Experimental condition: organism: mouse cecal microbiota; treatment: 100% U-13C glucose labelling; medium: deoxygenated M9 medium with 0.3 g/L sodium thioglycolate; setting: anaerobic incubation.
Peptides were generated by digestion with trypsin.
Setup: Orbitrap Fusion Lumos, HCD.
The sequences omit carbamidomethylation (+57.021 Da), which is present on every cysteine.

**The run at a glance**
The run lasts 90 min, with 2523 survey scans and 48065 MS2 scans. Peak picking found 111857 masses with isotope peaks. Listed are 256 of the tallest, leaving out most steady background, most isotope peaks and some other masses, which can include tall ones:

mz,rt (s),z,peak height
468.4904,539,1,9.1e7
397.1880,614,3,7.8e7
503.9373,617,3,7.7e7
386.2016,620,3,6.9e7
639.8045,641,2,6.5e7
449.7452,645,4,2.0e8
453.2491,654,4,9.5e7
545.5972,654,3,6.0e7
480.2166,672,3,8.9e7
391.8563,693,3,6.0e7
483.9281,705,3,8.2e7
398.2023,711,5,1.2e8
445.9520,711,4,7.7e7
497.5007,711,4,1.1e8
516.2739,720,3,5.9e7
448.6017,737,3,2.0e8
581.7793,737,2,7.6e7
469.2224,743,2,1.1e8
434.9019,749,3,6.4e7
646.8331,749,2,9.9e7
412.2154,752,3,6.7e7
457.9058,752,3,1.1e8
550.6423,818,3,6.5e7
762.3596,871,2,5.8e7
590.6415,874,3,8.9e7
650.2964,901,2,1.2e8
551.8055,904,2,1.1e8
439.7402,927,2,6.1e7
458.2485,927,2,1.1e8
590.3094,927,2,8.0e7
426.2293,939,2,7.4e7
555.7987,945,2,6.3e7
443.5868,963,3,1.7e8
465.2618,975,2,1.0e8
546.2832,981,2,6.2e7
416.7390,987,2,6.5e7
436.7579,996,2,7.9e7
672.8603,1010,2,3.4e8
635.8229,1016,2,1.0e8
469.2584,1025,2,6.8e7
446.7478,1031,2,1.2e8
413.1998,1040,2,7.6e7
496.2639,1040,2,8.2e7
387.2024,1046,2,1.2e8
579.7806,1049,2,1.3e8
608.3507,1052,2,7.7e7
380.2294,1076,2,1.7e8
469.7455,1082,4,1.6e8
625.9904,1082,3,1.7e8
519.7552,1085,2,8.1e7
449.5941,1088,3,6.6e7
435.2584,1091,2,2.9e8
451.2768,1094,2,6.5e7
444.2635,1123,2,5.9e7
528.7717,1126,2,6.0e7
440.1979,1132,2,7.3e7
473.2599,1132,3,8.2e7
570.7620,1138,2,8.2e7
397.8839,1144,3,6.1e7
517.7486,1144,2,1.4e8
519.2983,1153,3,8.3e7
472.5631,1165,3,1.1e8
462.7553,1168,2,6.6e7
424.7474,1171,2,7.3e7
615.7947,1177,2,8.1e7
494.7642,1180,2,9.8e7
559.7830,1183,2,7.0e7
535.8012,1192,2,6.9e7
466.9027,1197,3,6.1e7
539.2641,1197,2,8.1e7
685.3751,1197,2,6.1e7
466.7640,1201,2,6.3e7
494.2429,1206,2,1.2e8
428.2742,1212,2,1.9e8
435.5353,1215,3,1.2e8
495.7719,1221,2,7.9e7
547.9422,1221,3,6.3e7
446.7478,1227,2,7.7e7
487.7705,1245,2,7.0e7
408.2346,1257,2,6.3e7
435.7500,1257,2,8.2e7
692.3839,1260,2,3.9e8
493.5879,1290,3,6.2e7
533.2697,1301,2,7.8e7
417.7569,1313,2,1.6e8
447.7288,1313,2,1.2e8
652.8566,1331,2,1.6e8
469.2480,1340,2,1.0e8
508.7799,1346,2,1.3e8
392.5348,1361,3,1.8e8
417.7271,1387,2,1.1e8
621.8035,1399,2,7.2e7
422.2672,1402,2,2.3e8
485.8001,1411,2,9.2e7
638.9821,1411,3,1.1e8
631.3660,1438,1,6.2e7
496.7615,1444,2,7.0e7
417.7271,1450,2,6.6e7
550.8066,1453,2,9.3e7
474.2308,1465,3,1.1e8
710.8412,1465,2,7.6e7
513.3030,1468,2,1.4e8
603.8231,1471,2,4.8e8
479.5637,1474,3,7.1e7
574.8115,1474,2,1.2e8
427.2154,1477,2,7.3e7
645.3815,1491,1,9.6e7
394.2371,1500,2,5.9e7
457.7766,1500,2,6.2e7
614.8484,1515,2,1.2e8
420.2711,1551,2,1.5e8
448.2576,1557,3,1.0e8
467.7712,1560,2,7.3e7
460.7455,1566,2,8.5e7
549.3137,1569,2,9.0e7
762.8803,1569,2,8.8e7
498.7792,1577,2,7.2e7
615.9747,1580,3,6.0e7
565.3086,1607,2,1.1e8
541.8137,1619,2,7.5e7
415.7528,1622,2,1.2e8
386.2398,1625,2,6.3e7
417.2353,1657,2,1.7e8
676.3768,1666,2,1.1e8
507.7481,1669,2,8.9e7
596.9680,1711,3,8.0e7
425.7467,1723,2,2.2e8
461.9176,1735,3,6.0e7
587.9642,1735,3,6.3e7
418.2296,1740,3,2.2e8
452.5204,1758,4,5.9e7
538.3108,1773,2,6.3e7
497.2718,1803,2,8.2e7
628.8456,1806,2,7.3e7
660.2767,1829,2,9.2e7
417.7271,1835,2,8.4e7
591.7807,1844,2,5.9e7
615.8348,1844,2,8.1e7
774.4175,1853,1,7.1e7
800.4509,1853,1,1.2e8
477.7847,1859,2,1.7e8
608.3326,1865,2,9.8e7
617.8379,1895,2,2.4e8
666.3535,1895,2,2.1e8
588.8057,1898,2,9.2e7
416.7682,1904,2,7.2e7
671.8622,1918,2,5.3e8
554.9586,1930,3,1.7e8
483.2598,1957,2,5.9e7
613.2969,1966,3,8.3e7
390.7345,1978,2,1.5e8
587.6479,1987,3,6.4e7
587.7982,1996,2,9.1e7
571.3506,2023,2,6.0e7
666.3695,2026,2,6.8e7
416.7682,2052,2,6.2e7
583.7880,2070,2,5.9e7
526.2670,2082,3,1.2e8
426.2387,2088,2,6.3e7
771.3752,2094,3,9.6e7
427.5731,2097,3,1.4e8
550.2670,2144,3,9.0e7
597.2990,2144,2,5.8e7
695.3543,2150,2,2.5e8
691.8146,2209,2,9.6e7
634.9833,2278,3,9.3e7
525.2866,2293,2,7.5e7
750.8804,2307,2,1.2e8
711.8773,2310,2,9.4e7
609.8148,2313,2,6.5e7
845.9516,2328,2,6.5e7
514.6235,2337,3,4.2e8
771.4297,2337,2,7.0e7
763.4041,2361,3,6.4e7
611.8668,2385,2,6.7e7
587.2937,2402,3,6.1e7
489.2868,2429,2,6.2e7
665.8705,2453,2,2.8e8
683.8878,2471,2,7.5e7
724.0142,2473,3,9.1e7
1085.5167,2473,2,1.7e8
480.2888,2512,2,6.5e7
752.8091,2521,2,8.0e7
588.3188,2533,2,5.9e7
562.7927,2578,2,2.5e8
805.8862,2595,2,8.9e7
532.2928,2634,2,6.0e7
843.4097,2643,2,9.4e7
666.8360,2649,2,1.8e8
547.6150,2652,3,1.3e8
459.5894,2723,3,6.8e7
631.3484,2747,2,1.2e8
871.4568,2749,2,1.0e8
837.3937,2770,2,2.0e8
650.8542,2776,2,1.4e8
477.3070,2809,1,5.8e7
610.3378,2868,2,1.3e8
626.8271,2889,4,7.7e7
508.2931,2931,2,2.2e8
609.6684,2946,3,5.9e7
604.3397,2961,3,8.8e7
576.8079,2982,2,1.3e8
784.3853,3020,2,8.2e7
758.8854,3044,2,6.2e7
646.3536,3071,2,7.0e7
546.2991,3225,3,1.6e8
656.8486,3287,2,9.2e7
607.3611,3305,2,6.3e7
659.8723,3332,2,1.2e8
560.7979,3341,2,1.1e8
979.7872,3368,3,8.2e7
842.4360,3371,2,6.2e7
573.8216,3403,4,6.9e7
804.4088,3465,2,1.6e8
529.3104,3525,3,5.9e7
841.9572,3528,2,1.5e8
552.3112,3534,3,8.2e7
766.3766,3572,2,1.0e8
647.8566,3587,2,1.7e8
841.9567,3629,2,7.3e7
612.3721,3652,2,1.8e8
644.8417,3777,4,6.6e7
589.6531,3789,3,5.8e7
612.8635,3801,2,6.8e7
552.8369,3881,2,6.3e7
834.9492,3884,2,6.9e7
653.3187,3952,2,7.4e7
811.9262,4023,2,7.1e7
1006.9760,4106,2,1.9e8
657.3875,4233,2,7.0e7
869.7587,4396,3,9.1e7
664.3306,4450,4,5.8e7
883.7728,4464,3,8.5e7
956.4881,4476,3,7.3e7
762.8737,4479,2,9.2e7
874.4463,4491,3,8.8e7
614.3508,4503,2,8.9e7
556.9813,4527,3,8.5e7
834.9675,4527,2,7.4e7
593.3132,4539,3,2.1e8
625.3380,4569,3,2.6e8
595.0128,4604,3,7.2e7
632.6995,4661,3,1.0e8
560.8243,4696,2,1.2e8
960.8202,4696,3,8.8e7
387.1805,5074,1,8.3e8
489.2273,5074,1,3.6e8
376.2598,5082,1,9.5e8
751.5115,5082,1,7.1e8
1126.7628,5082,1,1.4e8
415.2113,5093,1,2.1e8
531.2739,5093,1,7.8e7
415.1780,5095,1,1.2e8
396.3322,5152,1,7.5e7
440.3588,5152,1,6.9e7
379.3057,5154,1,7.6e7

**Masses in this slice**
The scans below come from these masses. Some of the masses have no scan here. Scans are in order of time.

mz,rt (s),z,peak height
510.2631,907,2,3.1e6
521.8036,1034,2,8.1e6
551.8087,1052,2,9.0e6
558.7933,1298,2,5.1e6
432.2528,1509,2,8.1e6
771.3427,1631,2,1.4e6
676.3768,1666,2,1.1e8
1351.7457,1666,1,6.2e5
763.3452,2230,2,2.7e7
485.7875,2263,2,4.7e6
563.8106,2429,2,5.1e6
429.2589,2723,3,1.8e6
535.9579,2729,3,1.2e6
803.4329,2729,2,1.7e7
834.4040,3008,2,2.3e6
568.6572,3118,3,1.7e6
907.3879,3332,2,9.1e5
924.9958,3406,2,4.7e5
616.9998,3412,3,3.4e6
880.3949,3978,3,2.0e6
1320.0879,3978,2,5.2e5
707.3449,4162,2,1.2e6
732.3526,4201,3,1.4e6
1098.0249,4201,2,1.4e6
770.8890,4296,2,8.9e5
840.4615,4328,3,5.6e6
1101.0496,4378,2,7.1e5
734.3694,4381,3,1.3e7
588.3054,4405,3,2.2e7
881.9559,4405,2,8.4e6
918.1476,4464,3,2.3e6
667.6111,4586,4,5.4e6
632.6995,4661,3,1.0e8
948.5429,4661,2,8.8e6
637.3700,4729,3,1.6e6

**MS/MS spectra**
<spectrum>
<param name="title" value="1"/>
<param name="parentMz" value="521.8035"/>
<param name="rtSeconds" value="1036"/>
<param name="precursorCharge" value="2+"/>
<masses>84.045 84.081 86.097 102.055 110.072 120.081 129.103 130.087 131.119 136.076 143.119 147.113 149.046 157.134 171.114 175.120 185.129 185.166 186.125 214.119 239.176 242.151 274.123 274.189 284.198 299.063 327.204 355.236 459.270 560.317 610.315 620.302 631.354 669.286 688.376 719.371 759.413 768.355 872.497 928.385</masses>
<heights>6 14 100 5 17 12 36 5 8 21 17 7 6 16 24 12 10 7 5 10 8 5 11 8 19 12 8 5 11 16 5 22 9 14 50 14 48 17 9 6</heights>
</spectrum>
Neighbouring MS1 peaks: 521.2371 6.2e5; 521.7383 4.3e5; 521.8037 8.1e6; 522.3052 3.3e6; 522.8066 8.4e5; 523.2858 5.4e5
Peptide: VAIAGATGAVGR 99%
Labelled peaks:
86.097,imm L/I
143.119,a2
157.134,int AI-CO
171.114,b2
175.120,y1
185.129,int AI
242.151,int IAG
284.198,b3
355.236,b4
459.270,y5
560.317,y6
631.354,y7
688.376,y8
759.413,y9
872.497,y10

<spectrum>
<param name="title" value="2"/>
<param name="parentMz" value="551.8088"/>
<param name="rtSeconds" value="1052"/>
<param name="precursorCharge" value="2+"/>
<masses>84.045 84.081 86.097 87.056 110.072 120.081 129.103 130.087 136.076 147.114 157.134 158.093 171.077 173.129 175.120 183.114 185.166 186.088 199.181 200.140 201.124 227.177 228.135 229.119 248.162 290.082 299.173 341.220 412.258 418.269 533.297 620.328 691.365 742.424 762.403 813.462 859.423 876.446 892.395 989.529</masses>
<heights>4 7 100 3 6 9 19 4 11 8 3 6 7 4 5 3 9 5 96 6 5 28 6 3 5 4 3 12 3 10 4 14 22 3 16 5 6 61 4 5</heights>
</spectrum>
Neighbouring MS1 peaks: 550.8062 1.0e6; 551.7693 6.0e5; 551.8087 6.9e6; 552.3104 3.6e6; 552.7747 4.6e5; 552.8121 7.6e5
Peptide: IINAASDGLTK 99%
Labelled peaks:
84.081,imm K-NH3
86.097,imm L/I
87.056,imm N
129.103,y1-H2O
130.087,y1-NH3
147.114,y1
158.093,int NA-CO
186.088,int NA
199.181,a2
200.140,int IN-CO
227.177,b2
228.135,int IN
248.162,y2
299.173,int INA
341.220,b3
412.258,b4
418.269,y4
533.297,y5
620.328,y6
691.365,y7
762.403,y8
859.423,y9-NH3
876.446,y9
989.529,y10

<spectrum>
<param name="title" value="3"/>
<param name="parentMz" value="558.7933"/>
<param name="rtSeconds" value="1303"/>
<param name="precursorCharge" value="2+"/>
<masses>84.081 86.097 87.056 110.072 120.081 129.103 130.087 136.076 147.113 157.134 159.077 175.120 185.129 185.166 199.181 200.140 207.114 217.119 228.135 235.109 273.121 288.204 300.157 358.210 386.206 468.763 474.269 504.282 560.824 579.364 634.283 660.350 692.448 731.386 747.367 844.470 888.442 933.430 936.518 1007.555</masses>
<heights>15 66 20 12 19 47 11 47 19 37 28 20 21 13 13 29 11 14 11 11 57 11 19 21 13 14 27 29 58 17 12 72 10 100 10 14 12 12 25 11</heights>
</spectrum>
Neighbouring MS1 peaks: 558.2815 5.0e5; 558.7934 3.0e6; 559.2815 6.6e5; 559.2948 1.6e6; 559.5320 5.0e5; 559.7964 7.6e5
Peptide: unknown

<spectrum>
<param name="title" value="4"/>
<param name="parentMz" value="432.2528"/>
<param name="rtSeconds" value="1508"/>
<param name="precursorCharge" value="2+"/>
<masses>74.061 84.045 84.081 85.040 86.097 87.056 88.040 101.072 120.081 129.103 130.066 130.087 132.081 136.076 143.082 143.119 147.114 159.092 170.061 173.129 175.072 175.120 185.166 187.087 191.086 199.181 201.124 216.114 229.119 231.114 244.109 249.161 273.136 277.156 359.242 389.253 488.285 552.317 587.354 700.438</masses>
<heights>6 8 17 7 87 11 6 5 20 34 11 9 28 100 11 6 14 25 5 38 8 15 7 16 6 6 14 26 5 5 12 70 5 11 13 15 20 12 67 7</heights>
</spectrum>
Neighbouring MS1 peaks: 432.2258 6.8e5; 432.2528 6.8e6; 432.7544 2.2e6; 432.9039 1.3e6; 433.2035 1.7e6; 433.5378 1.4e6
Peptide: YIVEAIR 85%
Labelled peaks:
84.045,imm E-H2O
86.097,imm L/I
136.076,imm Y
175.120,y1
201.124,int VE-CO
229.119,int VE
249.161,a2
277.156,b2
359.242,y3
488.285,y4
587.354,y5
700.438,y6

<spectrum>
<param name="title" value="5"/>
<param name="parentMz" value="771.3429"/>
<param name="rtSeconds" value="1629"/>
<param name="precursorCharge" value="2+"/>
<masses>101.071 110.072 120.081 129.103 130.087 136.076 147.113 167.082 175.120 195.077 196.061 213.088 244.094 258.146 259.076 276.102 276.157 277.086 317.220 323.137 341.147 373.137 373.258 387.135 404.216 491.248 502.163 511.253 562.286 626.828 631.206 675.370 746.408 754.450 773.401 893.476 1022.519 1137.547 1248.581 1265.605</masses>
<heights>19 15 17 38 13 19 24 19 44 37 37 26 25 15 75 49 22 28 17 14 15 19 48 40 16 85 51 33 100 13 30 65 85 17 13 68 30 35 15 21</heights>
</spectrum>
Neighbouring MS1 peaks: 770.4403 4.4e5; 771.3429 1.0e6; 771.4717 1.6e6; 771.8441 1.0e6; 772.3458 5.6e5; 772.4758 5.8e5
Peptide: EM[+15.9949]QDEFALASQEK 99%
Labelled peaks:
101.071,imm Q
120.081,imm F
129.103,y1-H2O
130.087,y1-NH3
147.113,y1
213.088,b2-CH4SO
244.094,int QD
258.146,y2-H2O
259.076,b2-H2O
276.102,int M[+15.9949]Q
276.157,y2
277.086,b2
341.147,b3-CH4SO
373.137,int QDE
387.135,b3-H2O
404.216,y3
491.248,y4
502.163,b4-H2O
562.286,y5
631.206,b5-H2O
675.370,y6
746.408,y7
893.476,y8
1022.519,y9
1137.547,y10
1248.581,y11-NH3
1265.605,y11

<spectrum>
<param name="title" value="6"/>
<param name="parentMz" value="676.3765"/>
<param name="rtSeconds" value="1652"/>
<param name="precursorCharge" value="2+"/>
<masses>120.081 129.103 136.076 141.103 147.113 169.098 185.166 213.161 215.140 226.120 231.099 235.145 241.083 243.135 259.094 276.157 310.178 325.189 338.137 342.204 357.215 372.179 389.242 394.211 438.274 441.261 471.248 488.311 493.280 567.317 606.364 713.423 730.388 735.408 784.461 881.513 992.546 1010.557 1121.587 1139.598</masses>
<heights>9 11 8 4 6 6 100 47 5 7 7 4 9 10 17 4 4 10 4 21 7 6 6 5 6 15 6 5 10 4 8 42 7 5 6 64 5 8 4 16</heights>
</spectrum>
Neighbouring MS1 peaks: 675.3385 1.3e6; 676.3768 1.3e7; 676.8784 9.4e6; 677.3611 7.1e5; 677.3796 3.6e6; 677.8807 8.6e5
Peptide: VIEEPAPQVIEK 99%
Labelled peaks:
129.103,y1-H2O
141.103,int PA-CO
147.113,y1
169.098,int PA
185.166,a2
213.161,b2
215.140,int IE-CO
226.120,int PQ
231.099,int EE-CO
241.083,int EE-H2O
243.135,int IE
259.094,int EE
276.157,y2
325.189,int PQV
342.204,b3
357.215,y6++
372.179,int IEE
389.242,y3
394.211,int PAPQ
438.274,int PQVI
441.261,y8++
471.248,b4
488.311,y4
493.280,int PAPQV
567.317,int PQVIE
606.364,int PAPQVI
713.423,y6
784.461,y7
881.513,y8
992.546,y9-H2O
1010.557,y9
1121.587,y10-H2O
1139.598,y10

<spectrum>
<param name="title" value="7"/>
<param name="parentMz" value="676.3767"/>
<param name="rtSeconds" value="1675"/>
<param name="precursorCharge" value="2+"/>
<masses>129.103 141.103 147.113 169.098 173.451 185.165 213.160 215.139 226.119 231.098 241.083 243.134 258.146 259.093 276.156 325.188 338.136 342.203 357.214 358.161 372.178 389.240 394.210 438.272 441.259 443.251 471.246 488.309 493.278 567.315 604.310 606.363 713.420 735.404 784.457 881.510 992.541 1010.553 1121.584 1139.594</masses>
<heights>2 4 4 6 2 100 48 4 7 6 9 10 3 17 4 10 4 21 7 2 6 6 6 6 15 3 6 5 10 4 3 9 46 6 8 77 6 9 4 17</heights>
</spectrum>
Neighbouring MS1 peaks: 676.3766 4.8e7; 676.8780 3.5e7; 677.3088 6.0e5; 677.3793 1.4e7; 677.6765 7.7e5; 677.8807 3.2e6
Same precursor as scan 6 and at about the same time. Recurring here: that scan's y4, y6, y6++, y7, y8, y8++, y9 and y10.
Peptide: VIEEPAPQVIEK 99%
Labelled peaks:
129.103,y1-H2O
141.103,int PA-CO
147.113,y1
169.098,int PA
185.165,a2
213.160,b2
215.139,int IE-CO
226.119,int PQ
231.098,int EE-CO
241.083,int EE-H2O
243.134,int IE
258.146,y2-H2O
259.093,int EE
276.156,y2
325.188,int PQV
342.203,b3
357.214,y6++
372.178,int IEE
389.240,y3
394.210,int PAPQ
438.272,int PQVI
441.259,y8++
443.251,a4
471.246,b4
488.309,y4
493.278,int PAPQV
567.315,int PQVIE
606.363,int PAPQVI
713.420,y6
784.457,y7
881.510,y8
992.541,y9-H2O
1010.553,y9
1121.584,y10-H2O
1139.594,y10

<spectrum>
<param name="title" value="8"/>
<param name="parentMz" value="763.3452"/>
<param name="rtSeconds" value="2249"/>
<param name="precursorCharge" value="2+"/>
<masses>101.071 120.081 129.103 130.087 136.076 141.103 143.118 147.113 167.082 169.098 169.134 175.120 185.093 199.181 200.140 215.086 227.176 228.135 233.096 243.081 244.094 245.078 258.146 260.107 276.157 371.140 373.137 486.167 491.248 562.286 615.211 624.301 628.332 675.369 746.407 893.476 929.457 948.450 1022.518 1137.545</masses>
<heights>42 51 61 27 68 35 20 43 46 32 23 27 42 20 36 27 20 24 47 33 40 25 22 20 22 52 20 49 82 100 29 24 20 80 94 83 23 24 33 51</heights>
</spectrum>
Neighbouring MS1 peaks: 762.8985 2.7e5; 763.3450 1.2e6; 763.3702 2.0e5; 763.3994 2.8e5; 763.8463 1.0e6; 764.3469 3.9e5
Relative to scan 5, the neutral mass is about 16.00 Da lighter. Shared peaks include that scan's y2, y4, y5, y6, y7, y8, y9 and y10.
Peptide: EMQDEFALASQEK 99%
Labelled peaks:
101.071,imm Q
120.081,imm F
129.103,y1-H2O
130.087,y1-NH3
147.113,y1
233.096,a2
243.081,b2-H2O
244.094,int QD
245.078,int DE
258.146,y2-H2O
260.107,int MQ
276.157,y2
371.140,b3-H2O
373.137,int QDE
486.167,b4-H2O
491.248,y4
562.286,y5
615.211,b5-H2O
624.301,y11-H2O++
675.369,y6
746.407,y7
893.476,y8
1022.518,y9
1137.545,y10

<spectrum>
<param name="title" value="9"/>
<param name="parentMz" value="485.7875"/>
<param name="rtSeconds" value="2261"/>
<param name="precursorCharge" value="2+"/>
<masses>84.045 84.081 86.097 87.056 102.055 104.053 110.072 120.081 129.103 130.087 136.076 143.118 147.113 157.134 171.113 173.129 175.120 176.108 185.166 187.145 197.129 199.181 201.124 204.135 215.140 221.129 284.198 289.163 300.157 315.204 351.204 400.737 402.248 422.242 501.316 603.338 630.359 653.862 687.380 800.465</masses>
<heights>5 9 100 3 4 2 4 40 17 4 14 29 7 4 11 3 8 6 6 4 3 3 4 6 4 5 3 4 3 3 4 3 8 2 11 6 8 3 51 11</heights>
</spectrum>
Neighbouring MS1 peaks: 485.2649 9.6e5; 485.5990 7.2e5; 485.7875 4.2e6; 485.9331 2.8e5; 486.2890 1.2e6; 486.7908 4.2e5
Peptide: GLIGEVINR 60% or GLIGEIVNR 40%
Labelled peaks for the first candidate:
84.045,imm E-H2O
86.097,imm L/I
87.056,imm N
102.055,imm E
143.118,a2
171.113,b2
175.120,y1
284.198,b3
289.163,y2
300.157,int IGE
400.737,y7++
402.248,y3
501.316,y4
630.359,y5
687.380,y6
800.465,y7

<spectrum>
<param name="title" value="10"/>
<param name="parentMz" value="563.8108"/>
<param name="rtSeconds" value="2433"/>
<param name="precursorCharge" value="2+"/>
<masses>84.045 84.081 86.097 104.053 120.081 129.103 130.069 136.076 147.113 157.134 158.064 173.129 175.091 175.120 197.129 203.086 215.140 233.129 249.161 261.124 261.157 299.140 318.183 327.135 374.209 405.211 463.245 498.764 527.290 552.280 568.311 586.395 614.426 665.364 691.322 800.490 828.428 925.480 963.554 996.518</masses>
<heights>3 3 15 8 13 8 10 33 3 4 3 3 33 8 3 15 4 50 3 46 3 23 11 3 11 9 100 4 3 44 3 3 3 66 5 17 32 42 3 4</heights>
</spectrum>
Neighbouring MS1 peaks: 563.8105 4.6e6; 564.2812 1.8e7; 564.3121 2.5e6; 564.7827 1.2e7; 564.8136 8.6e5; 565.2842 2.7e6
Peptide: YYGEAGLIIK 65%
Labelled peaks:
84.045,imm E-H2O
84.081,imm K-NH3
86.097,imm L/I
129.103,y1-H2O
136.076,imm Y
147.113,y1
299.140,a2
327.135,b2
614.426,y6
800.490,y8
963.554,y9

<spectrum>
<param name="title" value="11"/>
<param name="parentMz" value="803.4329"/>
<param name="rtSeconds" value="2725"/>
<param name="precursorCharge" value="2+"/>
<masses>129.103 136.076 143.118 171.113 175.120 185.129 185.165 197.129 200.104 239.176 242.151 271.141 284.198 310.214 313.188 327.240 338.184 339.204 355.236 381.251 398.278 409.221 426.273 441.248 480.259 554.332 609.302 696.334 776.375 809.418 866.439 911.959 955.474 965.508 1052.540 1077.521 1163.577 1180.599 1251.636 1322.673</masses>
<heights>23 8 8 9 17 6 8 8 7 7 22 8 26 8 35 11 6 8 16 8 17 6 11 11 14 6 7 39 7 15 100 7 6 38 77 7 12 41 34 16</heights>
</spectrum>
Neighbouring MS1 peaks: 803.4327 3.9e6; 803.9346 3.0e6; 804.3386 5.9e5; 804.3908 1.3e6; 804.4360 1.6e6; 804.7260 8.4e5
Peptide: LGIAAQSVGISEAAYR 99%
Labelled peaks:
136.076,imm Y
143.118,a2
171.113,b2
175.120,y1
185.129,int IA
200.104,int AQ
242.151,int GIA
271.141,int AAQ
284.198,b3
313.188,int GIAA
327.240,a4
338.184,y2
355.236,b4
398.278,a5
409.221,y3
426.273,b5
480.259,y4
554.332,b6
609.302,y5
696.334,y6
809.418,y7
866.439,y8
965.508,y9
1052.540,y10
1163.577,y11-NH3
1180.599,y11
1251.636,y12
1322.673,y13

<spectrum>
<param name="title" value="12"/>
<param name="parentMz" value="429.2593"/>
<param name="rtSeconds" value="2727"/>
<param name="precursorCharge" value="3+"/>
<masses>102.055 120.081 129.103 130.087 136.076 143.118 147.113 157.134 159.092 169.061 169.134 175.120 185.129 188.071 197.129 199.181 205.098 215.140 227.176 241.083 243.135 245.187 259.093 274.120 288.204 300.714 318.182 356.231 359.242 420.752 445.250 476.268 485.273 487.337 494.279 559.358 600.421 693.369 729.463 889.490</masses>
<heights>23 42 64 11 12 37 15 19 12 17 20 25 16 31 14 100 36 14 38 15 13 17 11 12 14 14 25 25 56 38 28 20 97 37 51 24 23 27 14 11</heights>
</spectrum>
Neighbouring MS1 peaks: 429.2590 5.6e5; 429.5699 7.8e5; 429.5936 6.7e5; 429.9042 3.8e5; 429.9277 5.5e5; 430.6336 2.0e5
Peptide: IIGLPVAGFDRK 70%
Labelled peaks:
120.081,imm F
129.103,y1-H2O
130.087,y1-NH3
147.113,y1
199.181,a2
227.176,b2
445.250,y8++
693.369,y6
889.490,y8
Apparently also in the isolation window: EGLEEELKALR, 3+, precursor 429.57. Ions: y1 175.120, y2 288.204, y3 359.242, y4 487.337, y5 600.421, y6 729.463

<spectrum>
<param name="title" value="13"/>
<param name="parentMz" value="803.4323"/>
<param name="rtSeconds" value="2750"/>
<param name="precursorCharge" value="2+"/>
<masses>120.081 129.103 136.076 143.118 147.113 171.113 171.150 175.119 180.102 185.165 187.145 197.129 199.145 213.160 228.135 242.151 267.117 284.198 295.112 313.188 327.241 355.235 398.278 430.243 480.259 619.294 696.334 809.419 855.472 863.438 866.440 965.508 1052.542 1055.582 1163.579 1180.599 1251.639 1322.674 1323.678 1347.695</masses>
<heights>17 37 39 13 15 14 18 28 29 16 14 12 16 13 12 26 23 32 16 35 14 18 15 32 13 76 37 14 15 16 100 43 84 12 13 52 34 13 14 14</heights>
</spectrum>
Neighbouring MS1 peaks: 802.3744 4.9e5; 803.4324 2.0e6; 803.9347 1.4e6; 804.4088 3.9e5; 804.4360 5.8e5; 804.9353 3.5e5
The same precursor as scan 11 and at about the same time. Recurring here: scan 11's y6, y7, y8, y9, y10, y11, y12 and y13.
Peptide: LGIAAQSVGISEAAYR 99%
Labelled peaks:
136.076,imm Y
143.118,a2
171.113,b2
175.119,y1
242.151,int GIA
284.198,b3
313.188,int GIAA
327.241,a4
355.235,b4
480.259,y4
696.334,y6
809.419,y7
866.440,y8
965.508,y9
1052.542,y10
1163.579,y11-NH3
1180.599,y11
1251.639,y12
1322.674,y13
1323.678,y13 M+1

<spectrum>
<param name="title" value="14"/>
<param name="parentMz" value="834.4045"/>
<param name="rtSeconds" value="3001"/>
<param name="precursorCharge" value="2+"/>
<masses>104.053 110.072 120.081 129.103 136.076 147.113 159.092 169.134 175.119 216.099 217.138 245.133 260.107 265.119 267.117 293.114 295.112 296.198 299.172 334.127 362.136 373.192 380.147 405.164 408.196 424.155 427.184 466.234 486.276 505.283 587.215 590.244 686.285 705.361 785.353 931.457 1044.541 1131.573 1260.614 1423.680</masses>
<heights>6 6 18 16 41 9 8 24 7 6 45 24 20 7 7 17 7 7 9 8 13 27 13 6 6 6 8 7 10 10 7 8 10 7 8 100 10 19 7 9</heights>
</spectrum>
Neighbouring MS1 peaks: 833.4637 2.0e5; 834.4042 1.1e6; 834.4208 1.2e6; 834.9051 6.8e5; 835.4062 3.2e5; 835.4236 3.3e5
Peptide: IMYESLPEAECVVK 99%
Labelled peaks:
104.053,imm M
129.103,y1-H2O
136.076,imm Y
147.113,y1
217.138,a2
245.133,b2
260.107,int CV
265.119,int YE-CO
267.117,int MY-CO
293.114,int YE
295.112,int MY
362.136,int YES-H2O
380.147,int YES
408.196,b3
424.155,int MYE
427.184,int PEAE
466.234,y8++
505.283,y4
587.215,int PEAEC
686.285,int PEAECV
705.361,y6
931.457,y8
1044.541,y9
1131.573,y10
1260.614,y11
1423.680,y12

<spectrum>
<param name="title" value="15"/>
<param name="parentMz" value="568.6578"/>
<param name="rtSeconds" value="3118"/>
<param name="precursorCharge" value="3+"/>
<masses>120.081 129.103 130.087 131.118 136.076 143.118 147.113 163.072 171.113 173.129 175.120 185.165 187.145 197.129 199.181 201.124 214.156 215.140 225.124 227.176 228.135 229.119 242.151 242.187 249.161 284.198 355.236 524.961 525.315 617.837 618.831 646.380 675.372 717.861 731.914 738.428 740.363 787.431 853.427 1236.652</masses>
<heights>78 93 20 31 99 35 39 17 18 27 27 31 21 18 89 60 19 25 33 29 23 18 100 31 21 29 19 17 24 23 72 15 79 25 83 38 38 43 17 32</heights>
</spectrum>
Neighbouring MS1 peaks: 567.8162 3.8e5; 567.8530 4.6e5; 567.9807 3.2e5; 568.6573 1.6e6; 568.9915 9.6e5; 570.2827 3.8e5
Peptide: no reliable match

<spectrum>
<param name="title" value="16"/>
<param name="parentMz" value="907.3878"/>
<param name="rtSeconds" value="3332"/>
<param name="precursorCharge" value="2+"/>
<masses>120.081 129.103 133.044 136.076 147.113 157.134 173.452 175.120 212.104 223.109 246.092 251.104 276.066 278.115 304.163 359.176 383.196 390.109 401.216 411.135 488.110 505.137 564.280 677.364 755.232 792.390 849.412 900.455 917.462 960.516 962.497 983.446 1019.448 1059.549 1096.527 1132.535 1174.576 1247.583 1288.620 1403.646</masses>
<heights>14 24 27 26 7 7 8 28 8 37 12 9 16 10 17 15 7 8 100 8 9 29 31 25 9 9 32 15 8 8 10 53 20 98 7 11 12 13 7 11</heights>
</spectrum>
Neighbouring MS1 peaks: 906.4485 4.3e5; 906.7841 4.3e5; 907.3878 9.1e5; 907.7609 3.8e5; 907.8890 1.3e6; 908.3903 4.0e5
Peptide: SYCDNDPLGDLYPER 99%
Labelled peaks:
133.044,imm C(cam)
136.076,imm Y
175.120,y1
223.109,a2
251.104,b2
276.066,int CD
304.163,y2
383.196,int DPLG
390.109,int CDN
401.216,y3
411.135,b3
505.137,int CDND
564.280,y4
677.364,y5
755.232,b6
792.390,y6
849.412,y7
962.497,y8
1059.549,y9
1174.576,y10
1288.620,y11
1403.646,y12

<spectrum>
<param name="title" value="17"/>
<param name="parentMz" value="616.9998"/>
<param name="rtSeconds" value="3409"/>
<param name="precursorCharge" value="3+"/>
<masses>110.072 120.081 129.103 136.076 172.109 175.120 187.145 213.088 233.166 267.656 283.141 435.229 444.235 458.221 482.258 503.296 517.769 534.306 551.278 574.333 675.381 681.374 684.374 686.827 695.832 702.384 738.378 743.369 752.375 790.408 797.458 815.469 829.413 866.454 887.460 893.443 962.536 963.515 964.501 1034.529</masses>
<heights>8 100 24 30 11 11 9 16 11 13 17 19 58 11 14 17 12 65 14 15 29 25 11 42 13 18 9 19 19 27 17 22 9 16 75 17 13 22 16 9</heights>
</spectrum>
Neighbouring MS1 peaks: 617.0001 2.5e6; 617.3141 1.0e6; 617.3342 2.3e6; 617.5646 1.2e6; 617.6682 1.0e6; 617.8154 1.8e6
Peptide: EFKPTVIFPDTATNRL 90%
Labelled peaks:
120.081,imm F
213.088,int PD
435.229,y8-H2O++
444.235,y8++
503.296,y4
517.769,y9++
574.333,y5
675.381,y6
684.374,b6-H2O
702.384,b6
790.408,y7
797.458,b7-H2O
815.469,b7
887.460,y8
962.536,b8
1034.529,y9

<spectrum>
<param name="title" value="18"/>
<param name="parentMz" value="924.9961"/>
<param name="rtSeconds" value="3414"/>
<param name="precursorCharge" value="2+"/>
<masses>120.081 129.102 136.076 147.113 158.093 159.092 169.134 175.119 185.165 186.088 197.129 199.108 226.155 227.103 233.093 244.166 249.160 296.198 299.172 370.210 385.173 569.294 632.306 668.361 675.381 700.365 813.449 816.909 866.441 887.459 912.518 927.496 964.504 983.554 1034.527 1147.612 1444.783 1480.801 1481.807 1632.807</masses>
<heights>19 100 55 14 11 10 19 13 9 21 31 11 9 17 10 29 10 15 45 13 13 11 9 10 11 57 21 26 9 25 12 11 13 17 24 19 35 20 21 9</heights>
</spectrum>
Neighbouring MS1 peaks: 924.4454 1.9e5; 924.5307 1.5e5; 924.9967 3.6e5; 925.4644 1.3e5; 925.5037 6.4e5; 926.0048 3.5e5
Same neutral mass as scan 17, at another charge and at about the same time. The peaks in common include that scan's y6, y8 and y9.
Peptide: EFKPTVIFPDTATNRL 90%
Labelled peaks:
120.081,imm F
675.381,y6
887.459,y8
1034.527,y9
1147.612,y10
1444.783,y13
Apparently also in the isolation window: NALAPSEAIAVIPNENVK, 2+, precursor 925.50. Ions: y1 147.113, b2 186.088, b3 299.172, b4 370.210, y6 700.365, y7 813.449, y8 912.518, y9 983.554, y14 1480.801

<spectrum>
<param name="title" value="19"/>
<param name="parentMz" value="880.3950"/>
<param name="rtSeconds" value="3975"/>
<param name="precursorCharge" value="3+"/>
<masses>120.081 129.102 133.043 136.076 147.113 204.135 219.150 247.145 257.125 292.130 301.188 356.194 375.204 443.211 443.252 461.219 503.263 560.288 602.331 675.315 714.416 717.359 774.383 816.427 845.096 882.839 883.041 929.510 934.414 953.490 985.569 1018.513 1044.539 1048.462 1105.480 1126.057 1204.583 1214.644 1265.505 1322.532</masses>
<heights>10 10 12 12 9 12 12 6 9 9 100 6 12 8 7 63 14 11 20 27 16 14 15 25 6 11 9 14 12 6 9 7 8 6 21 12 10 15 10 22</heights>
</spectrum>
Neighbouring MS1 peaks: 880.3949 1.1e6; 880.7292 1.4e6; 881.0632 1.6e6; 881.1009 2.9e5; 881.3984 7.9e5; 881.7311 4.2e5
Peptide: FVQQVDVLDCLGCGNCVDVCPGK 99%
Labelled peaks:
120.081,imm F
129.102,y1-H2O
133.043,imm C(cam)
147.113,y1
204.135,y2
219.150,a2
247.145,b2
257.125,int QQ
301.188,y3
356.194,int VQQ
375.204,b3
443.211,y4-H2O
461.219,y4
503.263,b4
560.288,y5
602.331,b5
675.315,y6
717.359,b6
774.383,y7
816.427,b7
929.510,b8
934.414,y8
1044.539,b9
1048.462,y9
1105.480,y10
1265.505,y11
1322.532,y12

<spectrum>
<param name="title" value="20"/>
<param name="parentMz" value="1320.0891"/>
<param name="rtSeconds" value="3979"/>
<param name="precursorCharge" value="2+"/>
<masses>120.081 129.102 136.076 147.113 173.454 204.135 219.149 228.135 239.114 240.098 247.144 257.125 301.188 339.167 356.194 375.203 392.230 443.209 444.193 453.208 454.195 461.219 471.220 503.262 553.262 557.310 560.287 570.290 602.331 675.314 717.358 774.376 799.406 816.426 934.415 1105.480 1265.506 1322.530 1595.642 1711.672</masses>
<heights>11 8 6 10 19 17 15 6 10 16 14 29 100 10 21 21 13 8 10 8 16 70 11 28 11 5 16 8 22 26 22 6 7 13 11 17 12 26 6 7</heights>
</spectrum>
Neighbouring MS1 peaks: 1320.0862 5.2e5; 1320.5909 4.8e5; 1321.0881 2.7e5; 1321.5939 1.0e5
Same neutral mass as scan 19, in a different charge state and at about the same time. Shared peaks include scan 19's y4, y5, y6, y7, y8, y10, y11 and y12.
Peptide: FVQQVDVLDCLGCGNCVDVCPGK 99%
Labelled peaks:
120.081,imm F
129.102,y1-H2O
147.113,y1
204.135,y2
219.149,a2
228.135,int VQ
247.144,b2
257.125,int QQ
301.188,y3
356.194,int VQQ
375.203,b3
443.209,y4-H2O
444.193,y4-NH3
461.219,y4
471.220,int QQVD
503.262,b4
560.287,y5
602.331,b5
675.314,y6
717.358,b6
774.376,y7
799.406,b7-NH3
816.426,b7
934.415,y8
1105.480,y10
1265.506,y11
1322.530,y12
1595.642,y14

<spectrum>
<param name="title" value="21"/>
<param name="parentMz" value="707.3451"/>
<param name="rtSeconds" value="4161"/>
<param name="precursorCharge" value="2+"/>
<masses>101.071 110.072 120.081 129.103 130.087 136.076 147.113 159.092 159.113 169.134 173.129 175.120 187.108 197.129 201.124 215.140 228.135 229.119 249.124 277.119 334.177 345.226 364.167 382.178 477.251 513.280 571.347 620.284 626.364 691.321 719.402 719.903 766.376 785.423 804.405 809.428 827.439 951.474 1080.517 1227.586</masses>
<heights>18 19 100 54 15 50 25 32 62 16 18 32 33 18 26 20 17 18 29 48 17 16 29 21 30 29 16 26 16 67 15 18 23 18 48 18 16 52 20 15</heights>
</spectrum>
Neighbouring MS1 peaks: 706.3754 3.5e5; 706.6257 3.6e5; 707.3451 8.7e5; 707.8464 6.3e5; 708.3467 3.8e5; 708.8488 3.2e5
Peptide: SVFEFLACDAVR 99%
Labelled peaks:
120.081,imm F
159.113,a2
175.120,y1
187.108,b2
249.124,int FE-CO
277.119,int FE
334.177,b3
345.226,y3
620.284,y5
691.321,y6
804.405,y7
951.474,y8
1080.517,y9
1227.586,y10

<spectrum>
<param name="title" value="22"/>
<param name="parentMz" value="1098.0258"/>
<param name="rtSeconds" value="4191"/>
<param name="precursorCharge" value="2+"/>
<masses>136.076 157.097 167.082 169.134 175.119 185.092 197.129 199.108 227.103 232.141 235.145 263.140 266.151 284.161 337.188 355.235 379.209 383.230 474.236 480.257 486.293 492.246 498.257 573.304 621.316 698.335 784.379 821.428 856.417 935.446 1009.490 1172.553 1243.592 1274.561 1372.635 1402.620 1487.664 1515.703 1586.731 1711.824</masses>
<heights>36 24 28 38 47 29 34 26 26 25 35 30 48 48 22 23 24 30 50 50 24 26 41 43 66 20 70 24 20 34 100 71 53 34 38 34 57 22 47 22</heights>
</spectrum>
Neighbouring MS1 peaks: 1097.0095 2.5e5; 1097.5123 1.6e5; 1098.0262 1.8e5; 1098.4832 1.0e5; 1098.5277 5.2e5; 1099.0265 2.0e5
Peptide: EPVPSVVDEAYGMNNITFGR 99%
Labelled peaks:
136.076,imm Y
157.097,int PS-CO
167.082,int PS-H2O
169.134,int PV-CO
175.119,y1
185.092,int PS
197.129,int PV
199.108,a2
227.103,b2
232.141,y2
266.151,int VPS-H2O
284.161,int VPS
379.209,y3
383.230,int VPSV
480.257,y4
492.246,b5-H2O
498.257,int PSVVD
821.428,y7
935.446,y17++
1009.490,y9
1172.553,y10
1243.592,b12
1372.635,y12
1487.664,y13
1586.731,y14

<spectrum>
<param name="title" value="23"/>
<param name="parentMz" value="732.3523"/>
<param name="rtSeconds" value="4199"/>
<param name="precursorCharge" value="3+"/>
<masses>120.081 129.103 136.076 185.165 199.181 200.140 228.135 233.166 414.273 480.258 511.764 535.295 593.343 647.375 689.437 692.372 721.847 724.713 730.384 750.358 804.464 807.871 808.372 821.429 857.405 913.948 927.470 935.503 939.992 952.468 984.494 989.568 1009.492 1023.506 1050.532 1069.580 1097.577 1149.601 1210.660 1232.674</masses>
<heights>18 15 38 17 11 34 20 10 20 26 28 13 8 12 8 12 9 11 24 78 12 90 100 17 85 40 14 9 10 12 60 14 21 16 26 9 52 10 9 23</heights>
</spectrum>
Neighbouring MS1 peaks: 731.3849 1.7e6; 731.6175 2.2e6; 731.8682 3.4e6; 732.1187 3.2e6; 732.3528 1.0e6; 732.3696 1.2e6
The same neutral mass as scan 22, in a different charge state and at about the same time. Shared peaks include that scan's y4, y7 and y9.
Peptide: EPVPSVVDEAYGMNNITFGR 90%
Labelled peaks:
120.081,imm F
136.076,imm Y
480.258,y4
593.343,y5
821.429,y7
952.468,b9
1009.492,y9
1023.506,b10

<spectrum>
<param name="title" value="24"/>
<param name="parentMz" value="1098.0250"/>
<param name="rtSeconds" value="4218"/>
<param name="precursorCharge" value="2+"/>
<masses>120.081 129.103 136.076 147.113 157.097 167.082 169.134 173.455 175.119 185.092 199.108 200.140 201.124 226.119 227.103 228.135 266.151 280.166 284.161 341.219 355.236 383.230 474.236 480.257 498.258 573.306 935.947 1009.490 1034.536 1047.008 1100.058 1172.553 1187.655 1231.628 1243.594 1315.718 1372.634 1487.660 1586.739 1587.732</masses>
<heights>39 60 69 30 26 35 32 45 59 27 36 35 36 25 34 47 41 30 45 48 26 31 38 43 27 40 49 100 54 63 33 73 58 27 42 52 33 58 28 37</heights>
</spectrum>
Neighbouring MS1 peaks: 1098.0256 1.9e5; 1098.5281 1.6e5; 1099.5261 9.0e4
Same precursor as scan 22 and at about the same time. The peaks in common include that scan's b12, y1, y4, y9, y10, y12, y13 and y14.
Peptide: EPVPSVVDEAYGMNNITFGR 90%
Labelled peaks:
120.081,imm F
136.076,imm Y
175.119,y1
199.108,a2
227.103,b2
266.151,int VPS-H2O
284.161,int VPS
383.230,int VPSV
480.257,y4
498.258,int PSVVD
1009.490,y9
1172.553,y10
1243.594,b12
1372.634,y12
1487.660,y13
1586.739,y14
1587.732,y14 M+1

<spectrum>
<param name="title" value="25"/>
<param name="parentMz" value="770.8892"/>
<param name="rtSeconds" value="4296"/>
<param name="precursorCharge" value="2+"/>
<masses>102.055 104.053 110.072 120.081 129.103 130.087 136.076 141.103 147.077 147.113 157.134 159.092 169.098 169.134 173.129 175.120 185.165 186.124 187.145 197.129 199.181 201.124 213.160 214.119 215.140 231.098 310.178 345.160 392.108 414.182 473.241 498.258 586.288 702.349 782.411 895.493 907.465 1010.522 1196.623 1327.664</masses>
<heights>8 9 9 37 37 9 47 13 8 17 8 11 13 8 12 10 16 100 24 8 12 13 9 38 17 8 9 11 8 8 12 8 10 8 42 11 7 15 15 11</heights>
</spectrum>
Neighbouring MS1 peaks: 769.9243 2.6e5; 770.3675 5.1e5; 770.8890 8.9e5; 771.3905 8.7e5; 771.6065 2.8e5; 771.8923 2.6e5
Peptide: NVMSVDIPVFEYK 99%
Labelled peaks:
102.055,imm E
104.053,imm M
120.081,imm F
129.103,y1-H2O
130.087,y1-NH3
136.076,imm Y
147.113,y1
169.134,int PV-CO
186.124,a2
197.129,int PV
214.119,b2
310.178,y2
345.160,b3
414.182,b4-H2O
473.241,int PVFE
586.288,y4
782.411,y6
895.493,y7
1010.522,y8
1196.623,y10
1327.664,y11

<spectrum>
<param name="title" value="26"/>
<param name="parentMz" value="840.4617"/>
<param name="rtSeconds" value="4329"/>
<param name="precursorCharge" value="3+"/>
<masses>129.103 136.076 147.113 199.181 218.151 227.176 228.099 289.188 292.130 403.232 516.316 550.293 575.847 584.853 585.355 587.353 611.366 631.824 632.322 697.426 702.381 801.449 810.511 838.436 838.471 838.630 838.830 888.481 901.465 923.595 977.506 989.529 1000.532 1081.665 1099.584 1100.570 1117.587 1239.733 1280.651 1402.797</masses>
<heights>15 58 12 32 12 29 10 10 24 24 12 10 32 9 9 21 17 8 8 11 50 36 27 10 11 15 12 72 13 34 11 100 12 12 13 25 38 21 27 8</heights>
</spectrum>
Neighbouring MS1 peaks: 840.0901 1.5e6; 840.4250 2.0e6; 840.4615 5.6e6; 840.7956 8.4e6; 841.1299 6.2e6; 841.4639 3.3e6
Peptide: ILLDKNIISASAYQTSVDALNAAK 99%
Labelled peaks:
129.103,y1-H2O
136.076,imm Y
147.113,y1
199.181,a2
218.151,y2
227.176,b2
289.188,y3
292.130,int YQ
403.232,y4
516.316,y5
550.293,y11-H2O++
575.847,b11-H2O++
584.853,b11++
585.355,b11++ M+1
587.353,y6
611.366,b12-H2O++
631.824,y12-H2O++
632.322,y12-NH3++
697.426,b6
702.381,y7
801.449,y8
810.511,b7
888.481,y9
923.595,b8
989.529,y10
1081.665,b10
1099.584,y11-H2O
1100.570,y11-NH3
1117.587,y11
1239.733,b12
1280.651,y12
1402.797,b13

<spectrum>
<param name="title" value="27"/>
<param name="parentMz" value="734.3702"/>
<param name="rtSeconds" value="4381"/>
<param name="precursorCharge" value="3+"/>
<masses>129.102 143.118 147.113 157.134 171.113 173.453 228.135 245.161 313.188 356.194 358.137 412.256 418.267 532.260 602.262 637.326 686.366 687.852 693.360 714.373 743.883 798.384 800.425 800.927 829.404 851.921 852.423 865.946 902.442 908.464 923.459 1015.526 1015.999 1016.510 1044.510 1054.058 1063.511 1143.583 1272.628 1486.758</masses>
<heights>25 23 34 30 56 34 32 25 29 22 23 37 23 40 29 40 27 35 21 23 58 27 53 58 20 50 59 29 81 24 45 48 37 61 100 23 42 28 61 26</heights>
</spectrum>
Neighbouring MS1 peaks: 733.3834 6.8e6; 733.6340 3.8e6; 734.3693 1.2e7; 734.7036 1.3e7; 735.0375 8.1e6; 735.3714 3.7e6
Peptide: IGGQDMLTIEQISEHMSAIK 99%
Labelled peaks:
129.102,y1-H2O
143.118,a2
147.113,y1
171.113,b2
228.135,b3
356.194,b4
358.137,int GGQD
418.267,y4
602.262,b6
686.366,y6
693.360,y12++
743.883,y13++
798.384,b8-H2O
800.425,y14++
800.927,y14++ M+1
865.946,y15++
902.442,y8
923.459,y16++
1015.526,y9
1015.999,y18++
1016.510,y18++ M+1
1044.510,y19++
1143.583,y10
1272.628,y11
1486.758,y13

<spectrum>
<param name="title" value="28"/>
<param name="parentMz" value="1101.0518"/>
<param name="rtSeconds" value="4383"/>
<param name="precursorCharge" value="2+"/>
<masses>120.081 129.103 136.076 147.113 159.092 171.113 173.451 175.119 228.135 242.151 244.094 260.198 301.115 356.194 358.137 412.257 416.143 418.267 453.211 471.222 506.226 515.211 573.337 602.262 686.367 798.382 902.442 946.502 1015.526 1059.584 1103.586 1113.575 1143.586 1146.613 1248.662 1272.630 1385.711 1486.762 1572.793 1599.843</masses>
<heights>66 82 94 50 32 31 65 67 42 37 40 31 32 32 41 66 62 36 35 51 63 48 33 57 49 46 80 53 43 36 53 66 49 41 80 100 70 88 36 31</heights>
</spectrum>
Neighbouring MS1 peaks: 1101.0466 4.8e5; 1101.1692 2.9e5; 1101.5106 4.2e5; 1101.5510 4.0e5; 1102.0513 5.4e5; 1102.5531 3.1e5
The same neutral mass as scan 27, at another charge and at about the same time. The peaks in common include scan 27's y1, y4, y6, y8, y9, y10, y11 and y13.
Peptide: IGGQDMLTIEQISEHMSAIK 99%
Labelled peaks:
129.103,y1-H2O
147.113,y1
171.113,b2
228.135,b3
242.151,int QI
244.094,int QD
260.198,y2
301.115,int GQD
356.194,b4
358.137,int GGQD
418.267,y4
453.211,b5-H2O
471.222,b5
602.262,b6
686.367,y6
798.382,b8-H2O
902.442,y8
1015.526,y9
1143.586,y10
1272.630,y11
1385.711,y12
1486.762,y13
1599.843,y14

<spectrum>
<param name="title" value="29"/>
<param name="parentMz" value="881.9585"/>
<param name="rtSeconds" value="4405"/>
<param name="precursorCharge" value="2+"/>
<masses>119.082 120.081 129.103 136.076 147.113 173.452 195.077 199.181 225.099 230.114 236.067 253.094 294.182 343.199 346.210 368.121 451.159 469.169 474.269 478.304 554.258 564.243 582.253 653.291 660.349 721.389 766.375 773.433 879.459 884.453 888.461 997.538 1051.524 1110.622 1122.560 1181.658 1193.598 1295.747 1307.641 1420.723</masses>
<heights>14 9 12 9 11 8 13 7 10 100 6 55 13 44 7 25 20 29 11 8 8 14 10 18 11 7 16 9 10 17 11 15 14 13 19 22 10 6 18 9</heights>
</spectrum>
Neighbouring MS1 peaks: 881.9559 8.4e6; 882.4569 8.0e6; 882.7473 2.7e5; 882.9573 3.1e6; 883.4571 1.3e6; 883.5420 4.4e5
Peptide: TQIINAAYDLWQQAK 99%
Labelled peaks:
129.103,y1-H2O
136.076,imm Y
147.113,y1
230.114,b2
343.199,b3
346.210,y3
474.269,y4
660.349,y5
773.433,y6
888.461,y7
1051.524,y8
1122.560,y9
1193.598,y10
1307.641,y11
1420.723,y12

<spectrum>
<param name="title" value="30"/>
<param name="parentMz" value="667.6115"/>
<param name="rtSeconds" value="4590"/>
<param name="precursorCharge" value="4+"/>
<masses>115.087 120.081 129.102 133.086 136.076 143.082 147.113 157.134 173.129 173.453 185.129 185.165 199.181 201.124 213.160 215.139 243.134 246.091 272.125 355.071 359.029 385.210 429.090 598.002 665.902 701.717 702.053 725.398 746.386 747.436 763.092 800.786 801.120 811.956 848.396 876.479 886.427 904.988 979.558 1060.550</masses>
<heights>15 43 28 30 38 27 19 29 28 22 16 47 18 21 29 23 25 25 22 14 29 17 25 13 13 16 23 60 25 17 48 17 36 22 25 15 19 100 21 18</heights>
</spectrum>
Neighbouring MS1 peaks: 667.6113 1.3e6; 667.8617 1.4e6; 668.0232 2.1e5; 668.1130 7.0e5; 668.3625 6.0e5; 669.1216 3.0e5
Peptide: VLYAGQNIGEEYTAELEKLLTGKK 90%
Labelled peaks:
129.102,y1-H2O
136.076,imm Y
147.113,y1
185.165,a2
213.160,b2
665.902,y12++
746.386,b7
747.436,y13++
811.956,y14++
876.479,y15++
904.988,y16++

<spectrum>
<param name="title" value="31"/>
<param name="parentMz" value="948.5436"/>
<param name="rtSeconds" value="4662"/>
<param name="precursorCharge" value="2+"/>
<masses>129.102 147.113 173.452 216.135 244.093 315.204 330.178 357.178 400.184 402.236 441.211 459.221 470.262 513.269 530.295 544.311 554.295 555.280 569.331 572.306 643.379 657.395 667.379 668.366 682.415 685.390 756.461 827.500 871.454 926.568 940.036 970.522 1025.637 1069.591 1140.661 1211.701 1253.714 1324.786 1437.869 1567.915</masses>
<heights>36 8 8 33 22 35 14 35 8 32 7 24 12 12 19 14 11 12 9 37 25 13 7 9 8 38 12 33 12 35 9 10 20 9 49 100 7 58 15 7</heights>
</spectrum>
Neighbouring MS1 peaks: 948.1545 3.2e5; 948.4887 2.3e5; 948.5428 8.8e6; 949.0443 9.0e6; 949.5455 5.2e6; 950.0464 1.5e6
Peptide: SKNELIADVVALLQSPAK 99%
Labelled peaks:
129.102,y1-H2O
147.113,y1
216.135,b2
244.093,int NE
315.204,y3
330.178,b3
357.178,int NEL
402.236,y4
441.211,b4-H2O
459.221,b4
470.262,int NELI
513.269,y5-NH3
530.295,y5
544.311,a5
554.295,b5-H2O
555.280,b5-NH3
572.306,b5
643.379,y6
657.395,a6
667.379,b6-H2O
668.366,b6-NH3
685.390,b6
756.461,y7
827.500,y8
871.454,b8
926.568,y9
940.036,parent-NH3++
970.522,b9
1025.637,y10
1069.591,b10
1140.661,y11
1211.701,y12
1253.714,b12
1324.786,y13
1437.869,y14

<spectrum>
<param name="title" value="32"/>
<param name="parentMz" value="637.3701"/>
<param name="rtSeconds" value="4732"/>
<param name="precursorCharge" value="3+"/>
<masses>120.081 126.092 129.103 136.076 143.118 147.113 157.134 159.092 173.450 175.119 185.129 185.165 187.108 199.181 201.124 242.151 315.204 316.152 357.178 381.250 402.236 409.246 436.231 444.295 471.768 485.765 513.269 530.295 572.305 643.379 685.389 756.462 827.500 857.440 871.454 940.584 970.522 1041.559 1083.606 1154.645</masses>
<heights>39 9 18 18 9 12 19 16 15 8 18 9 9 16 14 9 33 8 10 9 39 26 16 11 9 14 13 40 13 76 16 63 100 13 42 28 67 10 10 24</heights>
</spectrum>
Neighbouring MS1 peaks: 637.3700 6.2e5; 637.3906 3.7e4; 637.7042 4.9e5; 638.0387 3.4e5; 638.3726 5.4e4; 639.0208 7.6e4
Peptide: not identified

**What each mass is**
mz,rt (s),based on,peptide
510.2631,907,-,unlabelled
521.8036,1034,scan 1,VAIAGATGAVGR
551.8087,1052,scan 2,IINAASDGLTK
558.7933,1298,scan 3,unlabelled
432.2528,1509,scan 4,YIVEAIR
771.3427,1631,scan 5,EM[+15.9949]QDEFALASQEK
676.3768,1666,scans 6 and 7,VIEEPAPQVIEK
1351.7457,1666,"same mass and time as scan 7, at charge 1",VIEEPAPQVIEK
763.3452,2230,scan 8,EMQDEFALASQEK
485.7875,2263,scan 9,GLIGEVINR (uncertain)
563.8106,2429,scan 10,YYGEAGLIIK (uncertain)
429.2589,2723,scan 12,IIGLPVAGFDRK (uncertain)
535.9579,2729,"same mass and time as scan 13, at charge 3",LGIAAQSVGISEAAYR
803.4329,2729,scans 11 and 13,LGIAAQSVGISEAAYR
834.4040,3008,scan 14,IMYESLPEAECVVK
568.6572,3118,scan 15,unlabelled
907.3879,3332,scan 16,SYCDNDPLGDLYPER
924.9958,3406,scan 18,EFKPTVIFPDTATNRL
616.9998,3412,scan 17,EFKPTVIFPDTATNRL
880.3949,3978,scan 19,FVQQVDVLDCLGCGNCVDVCPGK
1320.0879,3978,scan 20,FVQQVDVLDCLGCGNCVDVCPGK
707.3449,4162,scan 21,SVFEFLACDAVR
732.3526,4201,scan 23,EPVPSVVDEAYGMNNITFGR
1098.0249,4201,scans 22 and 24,EPVPSVVDEAYGMNNITFGR
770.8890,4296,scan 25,NVMSVDIPVFEYK
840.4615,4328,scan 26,ILLDKNIISASAYQTSVDALNAAK
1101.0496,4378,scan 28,IGGQDMLTIEQISEHMSAIK
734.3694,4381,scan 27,IGGQDMLTIEQISEHMSAIK
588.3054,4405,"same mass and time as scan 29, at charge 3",TQIINAAYDLWQQAK
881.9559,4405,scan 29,TQIINAAYDLWQQAK
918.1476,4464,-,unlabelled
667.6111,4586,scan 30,VLYAGQNIGEEYTAELEKLLTGKK
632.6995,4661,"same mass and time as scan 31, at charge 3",SKNELIADVVALLQSPAK
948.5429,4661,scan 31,SKNELIADVVALLQSPAK
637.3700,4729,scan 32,unlabelled